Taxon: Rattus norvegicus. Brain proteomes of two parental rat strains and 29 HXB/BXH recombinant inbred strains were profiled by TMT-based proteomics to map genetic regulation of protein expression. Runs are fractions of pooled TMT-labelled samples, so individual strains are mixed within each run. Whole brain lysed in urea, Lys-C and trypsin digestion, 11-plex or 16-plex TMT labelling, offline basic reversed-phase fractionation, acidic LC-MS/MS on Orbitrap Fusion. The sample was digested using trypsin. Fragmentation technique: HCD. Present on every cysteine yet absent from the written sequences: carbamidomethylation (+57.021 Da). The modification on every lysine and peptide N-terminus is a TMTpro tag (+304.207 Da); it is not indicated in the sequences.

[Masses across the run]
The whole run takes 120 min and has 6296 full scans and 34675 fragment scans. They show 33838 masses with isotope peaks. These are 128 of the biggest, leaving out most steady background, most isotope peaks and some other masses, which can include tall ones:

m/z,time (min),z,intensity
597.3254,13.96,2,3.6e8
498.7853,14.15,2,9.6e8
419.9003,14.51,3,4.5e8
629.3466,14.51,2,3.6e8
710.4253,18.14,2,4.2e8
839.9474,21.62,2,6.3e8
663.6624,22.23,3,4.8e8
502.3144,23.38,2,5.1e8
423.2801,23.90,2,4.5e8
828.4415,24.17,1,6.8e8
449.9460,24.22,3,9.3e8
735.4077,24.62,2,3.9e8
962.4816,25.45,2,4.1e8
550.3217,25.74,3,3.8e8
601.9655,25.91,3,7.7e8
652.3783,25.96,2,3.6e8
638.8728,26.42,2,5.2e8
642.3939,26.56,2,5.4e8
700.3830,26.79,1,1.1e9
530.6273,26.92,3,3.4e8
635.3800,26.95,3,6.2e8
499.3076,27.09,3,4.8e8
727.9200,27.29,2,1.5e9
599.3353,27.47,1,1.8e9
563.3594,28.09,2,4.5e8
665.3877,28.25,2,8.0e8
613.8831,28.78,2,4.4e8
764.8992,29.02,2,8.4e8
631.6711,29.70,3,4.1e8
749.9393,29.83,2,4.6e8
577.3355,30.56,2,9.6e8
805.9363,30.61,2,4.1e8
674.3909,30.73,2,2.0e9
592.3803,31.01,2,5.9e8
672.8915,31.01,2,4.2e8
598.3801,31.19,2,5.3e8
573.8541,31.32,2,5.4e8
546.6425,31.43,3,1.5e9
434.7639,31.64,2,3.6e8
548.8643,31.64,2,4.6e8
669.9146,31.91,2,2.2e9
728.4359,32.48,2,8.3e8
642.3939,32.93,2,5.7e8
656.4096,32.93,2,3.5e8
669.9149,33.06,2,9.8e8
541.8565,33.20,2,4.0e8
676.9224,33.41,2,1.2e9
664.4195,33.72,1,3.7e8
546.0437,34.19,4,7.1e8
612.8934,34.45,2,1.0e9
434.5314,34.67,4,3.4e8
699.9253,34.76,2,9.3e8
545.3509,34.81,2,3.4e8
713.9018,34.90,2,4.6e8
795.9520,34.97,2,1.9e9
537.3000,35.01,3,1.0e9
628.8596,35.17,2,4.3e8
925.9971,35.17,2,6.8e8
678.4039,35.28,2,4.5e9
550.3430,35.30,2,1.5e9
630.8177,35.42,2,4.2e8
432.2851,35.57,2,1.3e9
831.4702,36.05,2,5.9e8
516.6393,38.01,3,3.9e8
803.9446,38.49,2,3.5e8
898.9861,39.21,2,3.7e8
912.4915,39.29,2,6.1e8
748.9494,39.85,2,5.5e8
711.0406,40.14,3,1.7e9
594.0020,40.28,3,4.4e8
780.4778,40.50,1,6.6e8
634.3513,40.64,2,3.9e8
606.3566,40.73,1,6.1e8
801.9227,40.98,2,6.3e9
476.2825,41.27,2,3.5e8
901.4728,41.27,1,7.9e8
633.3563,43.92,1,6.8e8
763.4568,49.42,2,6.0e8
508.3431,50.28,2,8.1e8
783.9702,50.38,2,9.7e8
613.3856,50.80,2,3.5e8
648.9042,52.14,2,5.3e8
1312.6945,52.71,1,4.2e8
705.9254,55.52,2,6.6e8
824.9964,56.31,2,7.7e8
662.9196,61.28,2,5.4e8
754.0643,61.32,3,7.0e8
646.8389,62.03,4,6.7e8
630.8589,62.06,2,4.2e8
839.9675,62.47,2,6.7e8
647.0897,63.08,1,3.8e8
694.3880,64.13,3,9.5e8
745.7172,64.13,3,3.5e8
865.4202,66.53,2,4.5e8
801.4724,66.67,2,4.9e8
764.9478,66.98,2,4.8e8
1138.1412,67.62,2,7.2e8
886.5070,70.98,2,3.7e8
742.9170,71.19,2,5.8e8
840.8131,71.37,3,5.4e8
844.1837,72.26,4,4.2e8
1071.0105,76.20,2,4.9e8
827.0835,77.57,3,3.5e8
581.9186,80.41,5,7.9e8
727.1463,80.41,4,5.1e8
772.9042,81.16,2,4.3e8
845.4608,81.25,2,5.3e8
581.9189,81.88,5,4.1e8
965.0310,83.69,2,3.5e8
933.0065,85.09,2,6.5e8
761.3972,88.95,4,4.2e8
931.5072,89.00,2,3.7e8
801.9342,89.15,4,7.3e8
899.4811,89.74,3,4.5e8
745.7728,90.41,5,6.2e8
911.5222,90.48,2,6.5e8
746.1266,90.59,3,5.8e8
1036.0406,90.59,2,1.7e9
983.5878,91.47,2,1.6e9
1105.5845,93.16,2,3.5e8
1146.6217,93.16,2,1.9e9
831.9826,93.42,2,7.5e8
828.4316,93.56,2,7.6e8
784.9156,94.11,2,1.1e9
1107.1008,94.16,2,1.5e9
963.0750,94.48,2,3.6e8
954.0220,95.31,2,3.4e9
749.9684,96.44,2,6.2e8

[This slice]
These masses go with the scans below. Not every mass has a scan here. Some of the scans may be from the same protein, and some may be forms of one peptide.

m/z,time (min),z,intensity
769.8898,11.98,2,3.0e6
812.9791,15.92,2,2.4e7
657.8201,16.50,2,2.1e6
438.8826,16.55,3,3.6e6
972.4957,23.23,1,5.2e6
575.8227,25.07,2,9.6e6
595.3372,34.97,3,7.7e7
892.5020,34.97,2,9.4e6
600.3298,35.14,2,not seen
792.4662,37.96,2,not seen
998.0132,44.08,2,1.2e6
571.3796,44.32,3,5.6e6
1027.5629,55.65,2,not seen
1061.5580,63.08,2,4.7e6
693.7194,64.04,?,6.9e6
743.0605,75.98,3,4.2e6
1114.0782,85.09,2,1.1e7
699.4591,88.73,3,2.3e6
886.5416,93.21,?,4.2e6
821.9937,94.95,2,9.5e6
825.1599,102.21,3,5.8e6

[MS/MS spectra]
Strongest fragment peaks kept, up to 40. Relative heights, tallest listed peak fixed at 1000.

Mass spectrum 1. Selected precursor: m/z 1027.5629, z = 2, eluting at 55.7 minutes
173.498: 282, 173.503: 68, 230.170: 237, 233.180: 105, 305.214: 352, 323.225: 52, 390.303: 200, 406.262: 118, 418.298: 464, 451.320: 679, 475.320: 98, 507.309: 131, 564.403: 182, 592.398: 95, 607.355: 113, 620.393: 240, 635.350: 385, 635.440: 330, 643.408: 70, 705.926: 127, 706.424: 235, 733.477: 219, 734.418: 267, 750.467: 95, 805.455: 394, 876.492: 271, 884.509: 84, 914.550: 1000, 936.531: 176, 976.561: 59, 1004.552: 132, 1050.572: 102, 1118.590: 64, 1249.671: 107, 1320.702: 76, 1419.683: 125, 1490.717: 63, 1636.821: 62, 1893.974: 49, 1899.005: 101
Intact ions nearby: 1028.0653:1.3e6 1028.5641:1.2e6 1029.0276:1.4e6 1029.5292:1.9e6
Plausible peptides:
#1 LGCVAAQNGEDAIK: 0.99
Matched peaks: 305.214 cleaved tag; 390.303 a1; 418.298 b1; 451.320 y1; 475.320 b2; 564.403 y2; 607.355 a3; 635.350 b3; 635.440 y3; 706.424 a4; 734.418 b4; 750.467 y4; 805.455 b5; 876.492 b6; 936.531 y6; 976.561 a7; 1004.552 b7; 1050.572 y7; 1118.590 b8; 1249.671 y9; 1320.702 y10; 1419.683 b11; 1490.717 b12; 1636.821 y13

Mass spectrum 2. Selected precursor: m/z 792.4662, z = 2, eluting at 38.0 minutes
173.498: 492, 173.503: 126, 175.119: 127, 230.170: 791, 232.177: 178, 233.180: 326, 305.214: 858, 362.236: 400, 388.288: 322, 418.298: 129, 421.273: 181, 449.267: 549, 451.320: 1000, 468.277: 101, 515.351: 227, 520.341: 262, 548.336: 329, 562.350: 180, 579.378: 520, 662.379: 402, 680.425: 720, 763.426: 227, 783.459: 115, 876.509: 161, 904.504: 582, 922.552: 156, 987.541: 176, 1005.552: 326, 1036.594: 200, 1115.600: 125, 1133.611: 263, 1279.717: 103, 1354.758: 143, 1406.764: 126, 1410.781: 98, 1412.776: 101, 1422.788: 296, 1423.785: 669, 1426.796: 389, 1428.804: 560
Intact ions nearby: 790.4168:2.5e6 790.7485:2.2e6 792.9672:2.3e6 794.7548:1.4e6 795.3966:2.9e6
Plausible peptides:
#1 GSVNELTQK: 0.99
Matched peaks: 305.214 cleaved tag; 362.236 b1; 421.273 a2; 449.267 b2; 451.320 y1; 520.341 a3; 548.336 b3; 562.350 y2-NH3; 579.378 y2; 662.379 b4; 680.425 y3; 783.459 p-H2O^2+; 876.509 a6; 904.504 b6; 922.552 y5; 987.541 b7-H2O; 1005.552 b7; 1036.594 y6; 1115.600 b8-H2O; 1133.611 b8

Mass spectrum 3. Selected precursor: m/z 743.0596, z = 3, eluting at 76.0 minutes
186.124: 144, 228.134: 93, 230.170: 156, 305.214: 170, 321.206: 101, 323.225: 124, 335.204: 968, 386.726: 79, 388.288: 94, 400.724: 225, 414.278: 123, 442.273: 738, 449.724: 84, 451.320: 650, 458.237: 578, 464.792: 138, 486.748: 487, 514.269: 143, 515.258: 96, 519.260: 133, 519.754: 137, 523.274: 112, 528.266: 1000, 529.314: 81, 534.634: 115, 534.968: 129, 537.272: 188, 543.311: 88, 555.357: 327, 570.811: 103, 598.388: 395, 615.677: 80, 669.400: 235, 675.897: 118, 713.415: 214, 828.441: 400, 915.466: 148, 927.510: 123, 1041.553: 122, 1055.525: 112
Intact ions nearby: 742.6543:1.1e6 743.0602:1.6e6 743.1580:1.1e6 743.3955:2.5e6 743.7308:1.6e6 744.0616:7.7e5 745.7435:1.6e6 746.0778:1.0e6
Plausible peptides:
#1 HINMDGTINVDDFK: 0.99
Matched peaks: 228.134 internal-IN; 305.214 cleaved tag; 335.204 b3^2+; 400.724 b4^2+; 414.278 a1; 442.273 b1; 449.724 b5-NH3^2+; 451.320 y1; 458.237 b5^2+; 486.748 b6^2+; 528.266 b7-H2O^2+; 537.272 b7^2+; 555.357 b2; 598.388 y2; 669.400 b3; 713.415 y3; 828.441 y4; 915.466 b5; 927.510 y5; 1041.553 y6; 1055.525 b7-H2O

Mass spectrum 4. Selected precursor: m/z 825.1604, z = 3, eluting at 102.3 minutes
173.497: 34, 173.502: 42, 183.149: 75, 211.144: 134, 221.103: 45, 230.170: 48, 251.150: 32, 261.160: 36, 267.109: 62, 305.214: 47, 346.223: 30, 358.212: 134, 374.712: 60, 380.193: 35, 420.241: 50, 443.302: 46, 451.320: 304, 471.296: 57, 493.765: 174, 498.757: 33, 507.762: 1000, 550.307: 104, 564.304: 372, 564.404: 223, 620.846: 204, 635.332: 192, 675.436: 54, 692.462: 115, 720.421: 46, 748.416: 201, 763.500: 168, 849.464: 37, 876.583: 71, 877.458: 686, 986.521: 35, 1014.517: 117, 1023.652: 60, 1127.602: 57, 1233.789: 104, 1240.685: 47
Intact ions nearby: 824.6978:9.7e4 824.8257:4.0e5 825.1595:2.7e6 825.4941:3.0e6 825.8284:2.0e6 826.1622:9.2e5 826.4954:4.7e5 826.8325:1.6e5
Plausible peptides:
#1 DNTIEHLLPLFLAQLK: 0.99
Matched peaks: 183.149 internal-LP-CO; 211.144 internal-LP; 251.150 internal-HL; 261.160 internal-LF; 267.109 internal-EH; 305.214 cleaved tag; 358.212 internal-PLF; 380.193 internal-IEH; 420.241 b1; 451.320 y1; 471.296 internal-LPLF; 498.757 b6-H2O^2+; 507.762 b6^2+; 564.304 b7^2+; 564.404 y2; 620.846 b8^2+; 635.332 b3; 675.436 y3-NH3; 692.462 y3; 720.421 a4; 748.416 b4; 763.500 y4; 849.464 a5; 876.583 y5; 877.458 b5; 986.521 a6; 1014.517 b6; 1023.652 y6; 1127.602 b7; 1233.789 y8; 1240.685 b8

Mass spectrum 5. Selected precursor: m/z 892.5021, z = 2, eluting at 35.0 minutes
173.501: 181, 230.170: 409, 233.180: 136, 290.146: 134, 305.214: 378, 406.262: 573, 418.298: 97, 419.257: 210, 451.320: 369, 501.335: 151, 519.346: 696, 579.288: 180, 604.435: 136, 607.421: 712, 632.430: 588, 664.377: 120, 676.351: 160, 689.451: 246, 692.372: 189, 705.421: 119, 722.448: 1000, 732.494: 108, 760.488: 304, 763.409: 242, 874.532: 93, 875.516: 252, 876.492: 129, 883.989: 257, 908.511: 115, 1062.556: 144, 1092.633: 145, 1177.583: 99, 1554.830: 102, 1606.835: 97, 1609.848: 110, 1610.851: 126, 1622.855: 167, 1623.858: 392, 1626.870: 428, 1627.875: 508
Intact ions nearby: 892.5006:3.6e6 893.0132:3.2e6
Plausible peptides:
#1 NCLALADDRK: 0.99
Matched peaks: 305.214 cleaved tag; 419.257 b1; 451.320 y1; 579.288 b2; 607.421 y2; 664.377 a3; 692.372 b3; 705.421 y3-NH3; 722.448 y3; 763.409 b4; 876.492 b5; 883.989 p-NH3^2+; 908.511 y5; 1062.556 b7; 1092.633 y7; 1177.583 b8

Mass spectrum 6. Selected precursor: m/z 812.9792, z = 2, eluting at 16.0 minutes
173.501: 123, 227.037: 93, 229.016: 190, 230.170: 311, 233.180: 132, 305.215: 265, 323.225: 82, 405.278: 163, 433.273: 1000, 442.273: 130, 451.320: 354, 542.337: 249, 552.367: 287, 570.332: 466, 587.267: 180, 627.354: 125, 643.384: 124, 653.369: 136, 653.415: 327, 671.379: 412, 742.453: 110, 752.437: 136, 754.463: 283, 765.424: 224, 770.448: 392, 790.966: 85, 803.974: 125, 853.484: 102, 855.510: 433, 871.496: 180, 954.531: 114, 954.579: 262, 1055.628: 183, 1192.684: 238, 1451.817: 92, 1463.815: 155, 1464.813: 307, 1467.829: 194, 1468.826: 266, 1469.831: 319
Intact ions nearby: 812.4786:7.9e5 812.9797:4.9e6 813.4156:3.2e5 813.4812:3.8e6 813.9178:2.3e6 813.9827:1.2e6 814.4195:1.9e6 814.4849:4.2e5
Plausible peptides:
#1 QHTVTTTTK: 0.99
Matched peaks: 305.215 cleaved tag; 405.278 a1; 433.273 b1; 451.320 y1; 542.337 a2; 552.367 y2; 570.332 b2; 643.384 a3; 653.369 b3-H2O; 653.415 y3; 671.379 b3; 742.453 a4; 752.437 b4-H2O; 754.463 y4; 770.448 b4; 803.974 p-H2O^2+; 853.484 b5-H2O; 855.510 y5; 871.496 b5; 954.531 b6-H2O; 954.579 y6; 1055.628 y7; 1192.684 y8

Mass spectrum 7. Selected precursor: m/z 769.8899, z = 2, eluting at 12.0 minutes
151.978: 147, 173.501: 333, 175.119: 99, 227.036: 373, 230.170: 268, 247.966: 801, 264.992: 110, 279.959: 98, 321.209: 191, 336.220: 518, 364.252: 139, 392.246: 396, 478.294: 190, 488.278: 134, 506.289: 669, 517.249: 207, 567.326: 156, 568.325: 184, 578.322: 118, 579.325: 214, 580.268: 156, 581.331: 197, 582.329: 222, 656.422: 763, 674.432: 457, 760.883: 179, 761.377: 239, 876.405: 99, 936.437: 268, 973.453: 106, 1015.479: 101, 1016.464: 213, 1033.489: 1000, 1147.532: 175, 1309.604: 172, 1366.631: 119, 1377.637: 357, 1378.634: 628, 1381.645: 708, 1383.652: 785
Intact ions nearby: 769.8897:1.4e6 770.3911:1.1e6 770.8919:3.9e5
Plausible peptides:
#1 SNPPASTSSGSSR: 0.90
Matched peaks: 175.119 y1; 364.252 a1; 392.246 b1; 478.294 a2; 488.278 b2-H2O; 506.289 b2; 517.249 y11^2+; 580.268 y6; 760.883 p-H2O^2+; 761.377 p-NH3^2+; 936.437 y10; 1015.479 y11-H2O; 1016.464 y11-NH3; 1033.489 y11; 1147.532 y12

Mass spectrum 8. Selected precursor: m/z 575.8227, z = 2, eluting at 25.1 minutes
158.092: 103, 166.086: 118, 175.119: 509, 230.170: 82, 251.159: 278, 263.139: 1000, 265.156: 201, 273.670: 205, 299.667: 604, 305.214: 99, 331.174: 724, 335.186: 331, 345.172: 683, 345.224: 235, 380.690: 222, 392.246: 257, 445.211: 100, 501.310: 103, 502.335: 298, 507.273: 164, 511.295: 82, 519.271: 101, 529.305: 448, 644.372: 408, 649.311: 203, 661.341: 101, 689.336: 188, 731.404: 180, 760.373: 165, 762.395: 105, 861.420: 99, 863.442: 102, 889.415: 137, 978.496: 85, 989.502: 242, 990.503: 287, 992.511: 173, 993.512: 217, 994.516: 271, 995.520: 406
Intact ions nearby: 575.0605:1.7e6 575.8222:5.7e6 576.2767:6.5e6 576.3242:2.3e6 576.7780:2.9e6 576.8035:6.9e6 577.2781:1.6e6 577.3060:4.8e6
Plausible peptides:
#1 DNDLITR: 0.45
Matched peaks: 158.092 y1-NH3; 175.119 y1; 305.214 cleaved tag; 392.246 a1; 502.335 y4; 649.311 b3; 731.404 y6; 762.395 b4

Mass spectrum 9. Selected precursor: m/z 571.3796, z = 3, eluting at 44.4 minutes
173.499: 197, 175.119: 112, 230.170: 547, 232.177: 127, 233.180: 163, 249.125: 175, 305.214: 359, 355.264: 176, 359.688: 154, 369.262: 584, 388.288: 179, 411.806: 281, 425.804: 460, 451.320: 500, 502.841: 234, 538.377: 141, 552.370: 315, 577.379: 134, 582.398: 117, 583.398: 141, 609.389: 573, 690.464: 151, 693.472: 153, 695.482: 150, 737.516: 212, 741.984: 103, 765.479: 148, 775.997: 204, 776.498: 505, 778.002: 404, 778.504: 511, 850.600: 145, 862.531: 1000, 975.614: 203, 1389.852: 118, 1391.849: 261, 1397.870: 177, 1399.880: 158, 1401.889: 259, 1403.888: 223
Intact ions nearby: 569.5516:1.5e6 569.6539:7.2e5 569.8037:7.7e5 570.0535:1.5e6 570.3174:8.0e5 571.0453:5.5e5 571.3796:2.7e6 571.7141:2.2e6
Plausible peptides:
#1 KLPGVGTK: 0.99
Matched peaks: 305.214 cleaved tag; 369.262 b1^2+; 425.804 b2^2+; 451.320 y1; 502.841 b4^2+; 552.370 y2; 609.389 y3; 737.516 b1; 765.479 y5; 850.600 b2; 862.531 y6; 975.614 y7

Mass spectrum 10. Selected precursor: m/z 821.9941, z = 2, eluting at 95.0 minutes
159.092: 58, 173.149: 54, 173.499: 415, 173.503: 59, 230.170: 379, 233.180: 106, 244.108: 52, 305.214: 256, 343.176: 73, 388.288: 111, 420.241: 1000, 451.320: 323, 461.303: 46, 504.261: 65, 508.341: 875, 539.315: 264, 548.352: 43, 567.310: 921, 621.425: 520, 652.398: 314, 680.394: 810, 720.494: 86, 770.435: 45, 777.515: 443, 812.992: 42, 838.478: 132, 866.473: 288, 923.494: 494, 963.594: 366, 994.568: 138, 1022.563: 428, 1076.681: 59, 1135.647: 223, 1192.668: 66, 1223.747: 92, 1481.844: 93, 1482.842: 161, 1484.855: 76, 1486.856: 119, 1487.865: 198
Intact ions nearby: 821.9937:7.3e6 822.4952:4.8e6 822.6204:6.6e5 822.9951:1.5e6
Plausible peptides:
#1 DFIWGVIGK: 0.99
Matched peaks: 159.092 immonium W; 244.108 internal-WG; 305.214 cleaved tag; 343.176 internal-WGV; 420.241 b1; 451.320 y1; 504.261 internal-FIWG; 508.341 y2; 539.315 a2; 567.310 b2; 621.425 y3; 652.398 a3; 680.394 b3; 720.494 y4; 777.515 y5; 812.992 p-H2O^2+; 838.478 a4; 866.473 b4; 923.494 b5; 963.594 y6; 994.568 a6; 1022.563 b6; 1076.681 y7; 1135.647 b7; 1192.668 b8; 1223.747 y8

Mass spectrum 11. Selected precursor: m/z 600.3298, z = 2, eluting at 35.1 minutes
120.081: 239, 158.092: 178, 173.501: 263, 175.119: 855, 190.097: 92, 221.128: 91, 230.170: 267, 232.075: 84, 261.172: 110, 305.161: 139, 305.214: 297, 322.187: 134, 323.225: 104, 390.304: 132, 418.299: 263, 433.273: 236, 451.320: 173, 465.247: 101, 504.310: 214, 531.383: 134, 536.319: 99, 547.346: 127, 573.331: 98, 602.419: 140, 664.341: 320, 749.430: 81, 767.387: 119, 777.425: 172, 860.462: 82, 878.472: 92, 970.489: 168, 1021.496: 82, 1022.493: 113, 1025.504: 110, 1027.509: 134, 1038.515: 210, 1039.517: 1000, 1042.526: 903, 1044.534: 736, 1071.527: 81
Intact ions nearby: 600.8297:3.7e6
Plausible peptides:
#1 QACLTFR: 0.99
Matched peaks: 120.081 immonium F; 158.092 y1-NH3; 175.119 y1; 305.161 y2-NH3; 305.214 cleaved tag; 322.187 y2; 433.273 b1; 504.310 b2; 536.319 y4; 664.341 b3; 749.430 a4; 767.387 y6; 777.425 b4; 860.462 b5-H2O; 878.472 b5

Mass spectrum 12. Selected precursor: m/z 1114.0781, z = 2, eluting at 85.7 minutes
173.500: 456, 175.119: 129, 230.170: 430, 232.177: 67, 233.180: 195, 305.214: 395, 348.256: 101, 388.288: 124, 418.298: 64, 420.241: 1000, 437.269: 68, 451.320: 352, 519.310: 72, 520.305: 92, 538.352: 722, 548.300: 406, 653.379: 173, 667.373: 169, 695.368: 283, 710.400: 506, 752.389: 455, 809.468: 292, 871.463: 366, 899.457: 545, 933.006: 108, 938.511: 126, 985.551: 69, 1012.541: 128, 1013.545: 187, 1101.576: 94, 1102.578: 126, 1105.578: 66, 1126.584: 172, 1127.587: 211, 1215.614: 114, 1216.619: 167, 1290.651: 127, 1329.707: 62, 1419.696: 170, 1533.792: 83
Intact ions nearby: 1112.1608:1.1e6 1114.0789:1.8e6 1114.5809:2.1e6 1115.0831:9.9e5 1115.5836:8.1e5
Plausible peptides:
#1 DQFGFINYEVGDSK: 0.99
Matched peaks: 305.214 cleaved tag; 420.241 b1; 451.320 y1; 520.305 a2; 538.352 y2; 548.300 b2; 653.379 y3; 667.373 a3; 695.368 b3; 710.400 y4; 752.389 b4; 809.468 y5; 871.463 a5; 899.457 b5; 938.511 y6; 1012.541 b6; 1101.576 y7; 1102.578 y7 isotope; 1126.584 b7; 1127.587 b7 isotope; 1215.614 y8; 1216.619 y8 isotope

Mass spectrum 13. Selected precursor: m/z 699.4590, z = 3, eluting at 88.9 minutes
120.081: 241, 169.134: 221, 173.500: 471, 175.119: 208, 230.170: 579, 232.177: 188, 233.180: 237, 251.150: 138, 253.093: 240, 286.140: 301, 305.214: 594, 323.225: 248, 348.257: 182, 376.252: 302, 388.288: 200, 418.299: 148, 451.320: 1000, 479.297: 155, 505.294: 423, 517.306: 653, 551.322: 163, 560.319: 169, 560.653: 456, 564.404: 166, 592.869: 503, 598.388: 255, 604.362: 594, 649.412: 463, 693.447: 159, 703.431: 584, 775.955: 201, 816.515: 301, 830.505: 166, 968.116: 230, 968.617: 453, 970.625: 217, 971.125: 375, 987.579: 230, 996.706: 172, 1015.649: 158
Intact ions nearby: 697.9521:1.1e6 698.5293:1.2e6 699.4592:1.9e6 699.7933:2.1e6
Plausible peptides:
#1 AEVVLGNIIKK: 0.98
Matched peaks: 305.214 cleaved tag; 348.257 a1; 376.252 b1; 451.320 y1; 505.294 b2; 604.362 b3; 703.431 b4; 816.515 b5; 987.579 b7; 996.706 y3

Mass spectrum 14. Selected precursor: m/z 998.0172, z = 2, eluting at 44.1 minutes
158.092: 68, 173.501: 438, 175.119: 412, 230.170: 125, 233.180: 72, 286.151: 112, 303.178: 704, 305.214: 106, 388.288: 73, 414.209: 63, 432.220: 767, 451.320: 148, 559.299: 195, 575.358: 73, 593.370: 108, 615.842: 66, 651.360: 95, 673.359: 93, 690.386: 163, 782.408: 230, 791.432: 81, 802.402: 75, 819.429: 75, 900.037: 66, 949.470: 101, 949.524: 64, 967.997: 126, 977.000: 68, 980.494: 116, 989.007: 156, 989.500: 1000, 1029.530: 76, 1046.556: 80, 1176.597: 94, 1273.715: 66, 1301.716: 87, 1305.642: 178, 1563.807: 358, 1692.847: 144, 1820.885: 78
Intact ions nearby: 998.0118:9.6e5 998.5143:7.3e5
Plausible peptides:
#1 NRDEVQALAFDEQR: 0.99
Matched peaks: 158.092 y1-NH3; 175.119 y1; 286.151 y2-NH3; 303.178 y2; 305.214 cleaved tag; 414.209 y3-H2O; 432.220 y3; 559.299 b7^2+; 575.358 b2; 615.842 b8^2+; 651.360 b9^2+; 673.359 b3-NH3; 690.386 b3; 782.408 b11^2+; 791.432 a4; 802.402 b4-NH3; 819.429 b4; 949.470 y8; 989.007 p-H2O^2+; 989.500 p-NH3^2+; 1029.530 b6-NH3; 1046.556 b6; 1176.597 y10; 1273.715 a9; 1301.716 b9; 1305.642 y11; 1563.807 b11; 1692.847 b12

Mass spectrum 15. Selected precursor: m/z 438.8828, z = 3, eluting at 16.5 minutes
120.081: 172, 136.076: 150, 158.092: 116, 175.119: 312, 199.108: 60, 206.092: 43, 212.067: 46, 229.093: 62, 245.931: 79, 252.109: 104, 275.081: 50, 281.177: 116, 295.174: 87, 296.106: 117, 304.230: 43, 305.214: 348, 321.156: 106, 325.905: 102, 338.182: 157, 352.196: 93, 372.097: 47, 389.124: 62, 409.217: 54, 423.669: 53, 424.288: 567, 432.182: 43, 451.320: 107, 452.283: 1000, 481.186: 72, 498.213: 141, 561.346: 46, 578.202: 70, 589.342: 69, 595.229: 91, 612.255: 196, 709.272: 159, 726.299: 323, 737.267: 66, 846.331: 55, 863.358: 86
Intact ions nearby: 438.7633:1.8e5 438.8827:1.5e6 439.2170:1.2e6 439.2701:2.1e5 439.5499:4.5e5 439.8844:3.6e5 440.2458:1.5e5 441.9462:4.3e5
Plausible peptides:
#1 FHNNCYR: 0.99
Matched peaks: 120.081 immonium F; 136.076 immonium Y; 158.092 y1-NH3; 175.119 y1; 229.093 internal-NN; 252.109 internal-HN; 275.081 internal-NC; 295.174 b2^2+; 305.214 cleaved tag; 321.156 y2-NH3; 338.182 y2; 352.196 b3^2+; 389.124 internal-NNC; 409.217 b4^2+; 423.669 y6-NH3^2+; 424.288 a1; 432.182 y6^2+; 452.283 b1; 481.186 y3-NH3; 498.213 y3; 561.346 a2; 589.342 b2; 595.229 y4-NH3; 612.255 y4; 709.272 y5-NH3; 726.299 y5; 846.331 y6-NH3; 863.358 y6

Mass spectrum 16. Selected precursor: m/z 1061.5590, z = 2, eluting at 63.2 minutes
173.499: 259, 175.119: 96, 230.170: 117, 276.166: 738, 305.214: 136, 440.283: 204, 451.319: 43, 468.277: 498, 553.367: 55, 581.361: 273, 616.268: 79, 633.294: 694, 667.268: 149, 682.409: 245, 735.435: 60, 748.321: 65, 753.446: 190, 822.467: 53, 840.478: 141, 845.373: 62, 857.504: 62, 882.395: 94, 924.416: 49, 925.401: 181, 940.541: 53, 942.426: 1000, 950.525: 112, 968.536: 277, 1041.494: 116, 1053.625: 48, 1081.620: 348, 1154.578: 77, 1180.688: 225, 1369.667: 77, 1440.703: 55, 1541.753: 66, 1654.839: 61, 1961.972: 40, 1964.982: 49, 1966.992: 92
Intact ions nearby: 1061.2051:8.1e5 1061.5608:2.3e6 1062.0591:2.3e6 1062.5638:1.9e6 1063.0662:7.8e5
Plausible peptides:
#1 YLTASQLVPPDNQDTR: 0.99
Matched peaks: 175.119 y1; 276.166 y2; 305.214 cleaved tag; 440.283 a1; 468.277 b1; 553.367 a2; 581.361 b2; 616.268 y5-NH3; 633.294 y5; 667.268 internal-PPDNQD; 682.409 b3; 735.435 b4-H2O; 748.321 y6; 753.446 b4; 822.467 b5-H2O; 840.478 b5; 845.373 y7; 924.416 y8-H2O; 925.401 y8-NH3; 940.541 a6; 942.426 y8; 950.525 b6-H2O; 968.536 b6; 1041.494 y9; 1053.625 a7; 1081.620 b7; 1154.578 y10; 1180.688 b8; 1369.667 y12; 1440.703 y13; 1541.753 y14; 1654.839 y15

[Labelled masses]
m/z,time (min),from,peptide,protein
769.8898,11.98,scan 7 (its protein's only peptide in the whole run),SNPPASTSSGSSR,Zc2hc1a (rests on one peptide)
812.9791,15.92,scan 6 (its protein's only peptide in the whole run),QHTVTTTTK,Prnp (rests on one peptide)
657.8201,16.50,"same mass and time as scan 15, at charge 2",FHNNCYR,Slc6a9 (or a close relative)
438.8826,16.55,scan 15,FHNNCYR,Slc6a9 (or a close relative)
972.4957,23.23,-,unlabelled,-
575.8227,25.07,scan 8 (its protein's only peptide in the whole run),DNDLITR (only a guess),"Psmd6, if the peptide is right (rests on one peptide)"
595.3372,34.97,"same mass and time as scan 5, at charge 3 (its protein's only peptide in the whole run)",NCLALADDRK,Macroh2a1 (rests on one peptide)
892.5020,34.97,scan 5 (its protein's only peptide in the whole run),NCLALADDRK,Macroh2a1 (rests on one peptide)
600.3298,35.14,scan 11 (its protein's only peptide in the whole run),QACLTFR,Ado (rests on one peptide)
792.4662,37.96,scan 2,GSVNELTQK,Eea1
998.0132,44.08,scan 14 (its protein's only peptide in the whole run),NRDEVQALAFDEQR,C1qtnf4 (rests on one peptide)
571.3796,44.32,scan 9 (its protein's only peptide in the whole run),KLPGVGTK,Polb (rests on one peptide)
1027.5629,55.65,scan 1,LGCVAAQNGEDAIK,Prkce
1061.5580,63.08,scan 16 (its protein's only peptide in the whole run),YLTASQLVPPDNQDTR,Pi4ka (rests on one peptide)
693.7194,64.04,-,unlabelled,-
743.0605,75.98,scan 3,HINMDGTINVDDFK,Snrnp200
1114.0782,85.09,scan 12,DQFGFINYEVGDSK,Csde1
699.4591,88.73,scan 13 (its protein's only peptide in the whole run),AEVVLGNIIKK,Kcnab2 (rests on one peptide)
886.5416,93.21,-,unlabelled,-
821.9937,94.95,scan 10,DFIWGVIGK,Prkce
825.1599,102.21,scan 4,DNTIEHLLPLFLAQLK,Ppp2r1a

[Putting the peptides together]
- Scans 1 and 10: 2 peptides of Protein kinase C epsilon type (Prkce, P09216). These scans cover residues 188-196 and 650-663 of its 737 residues.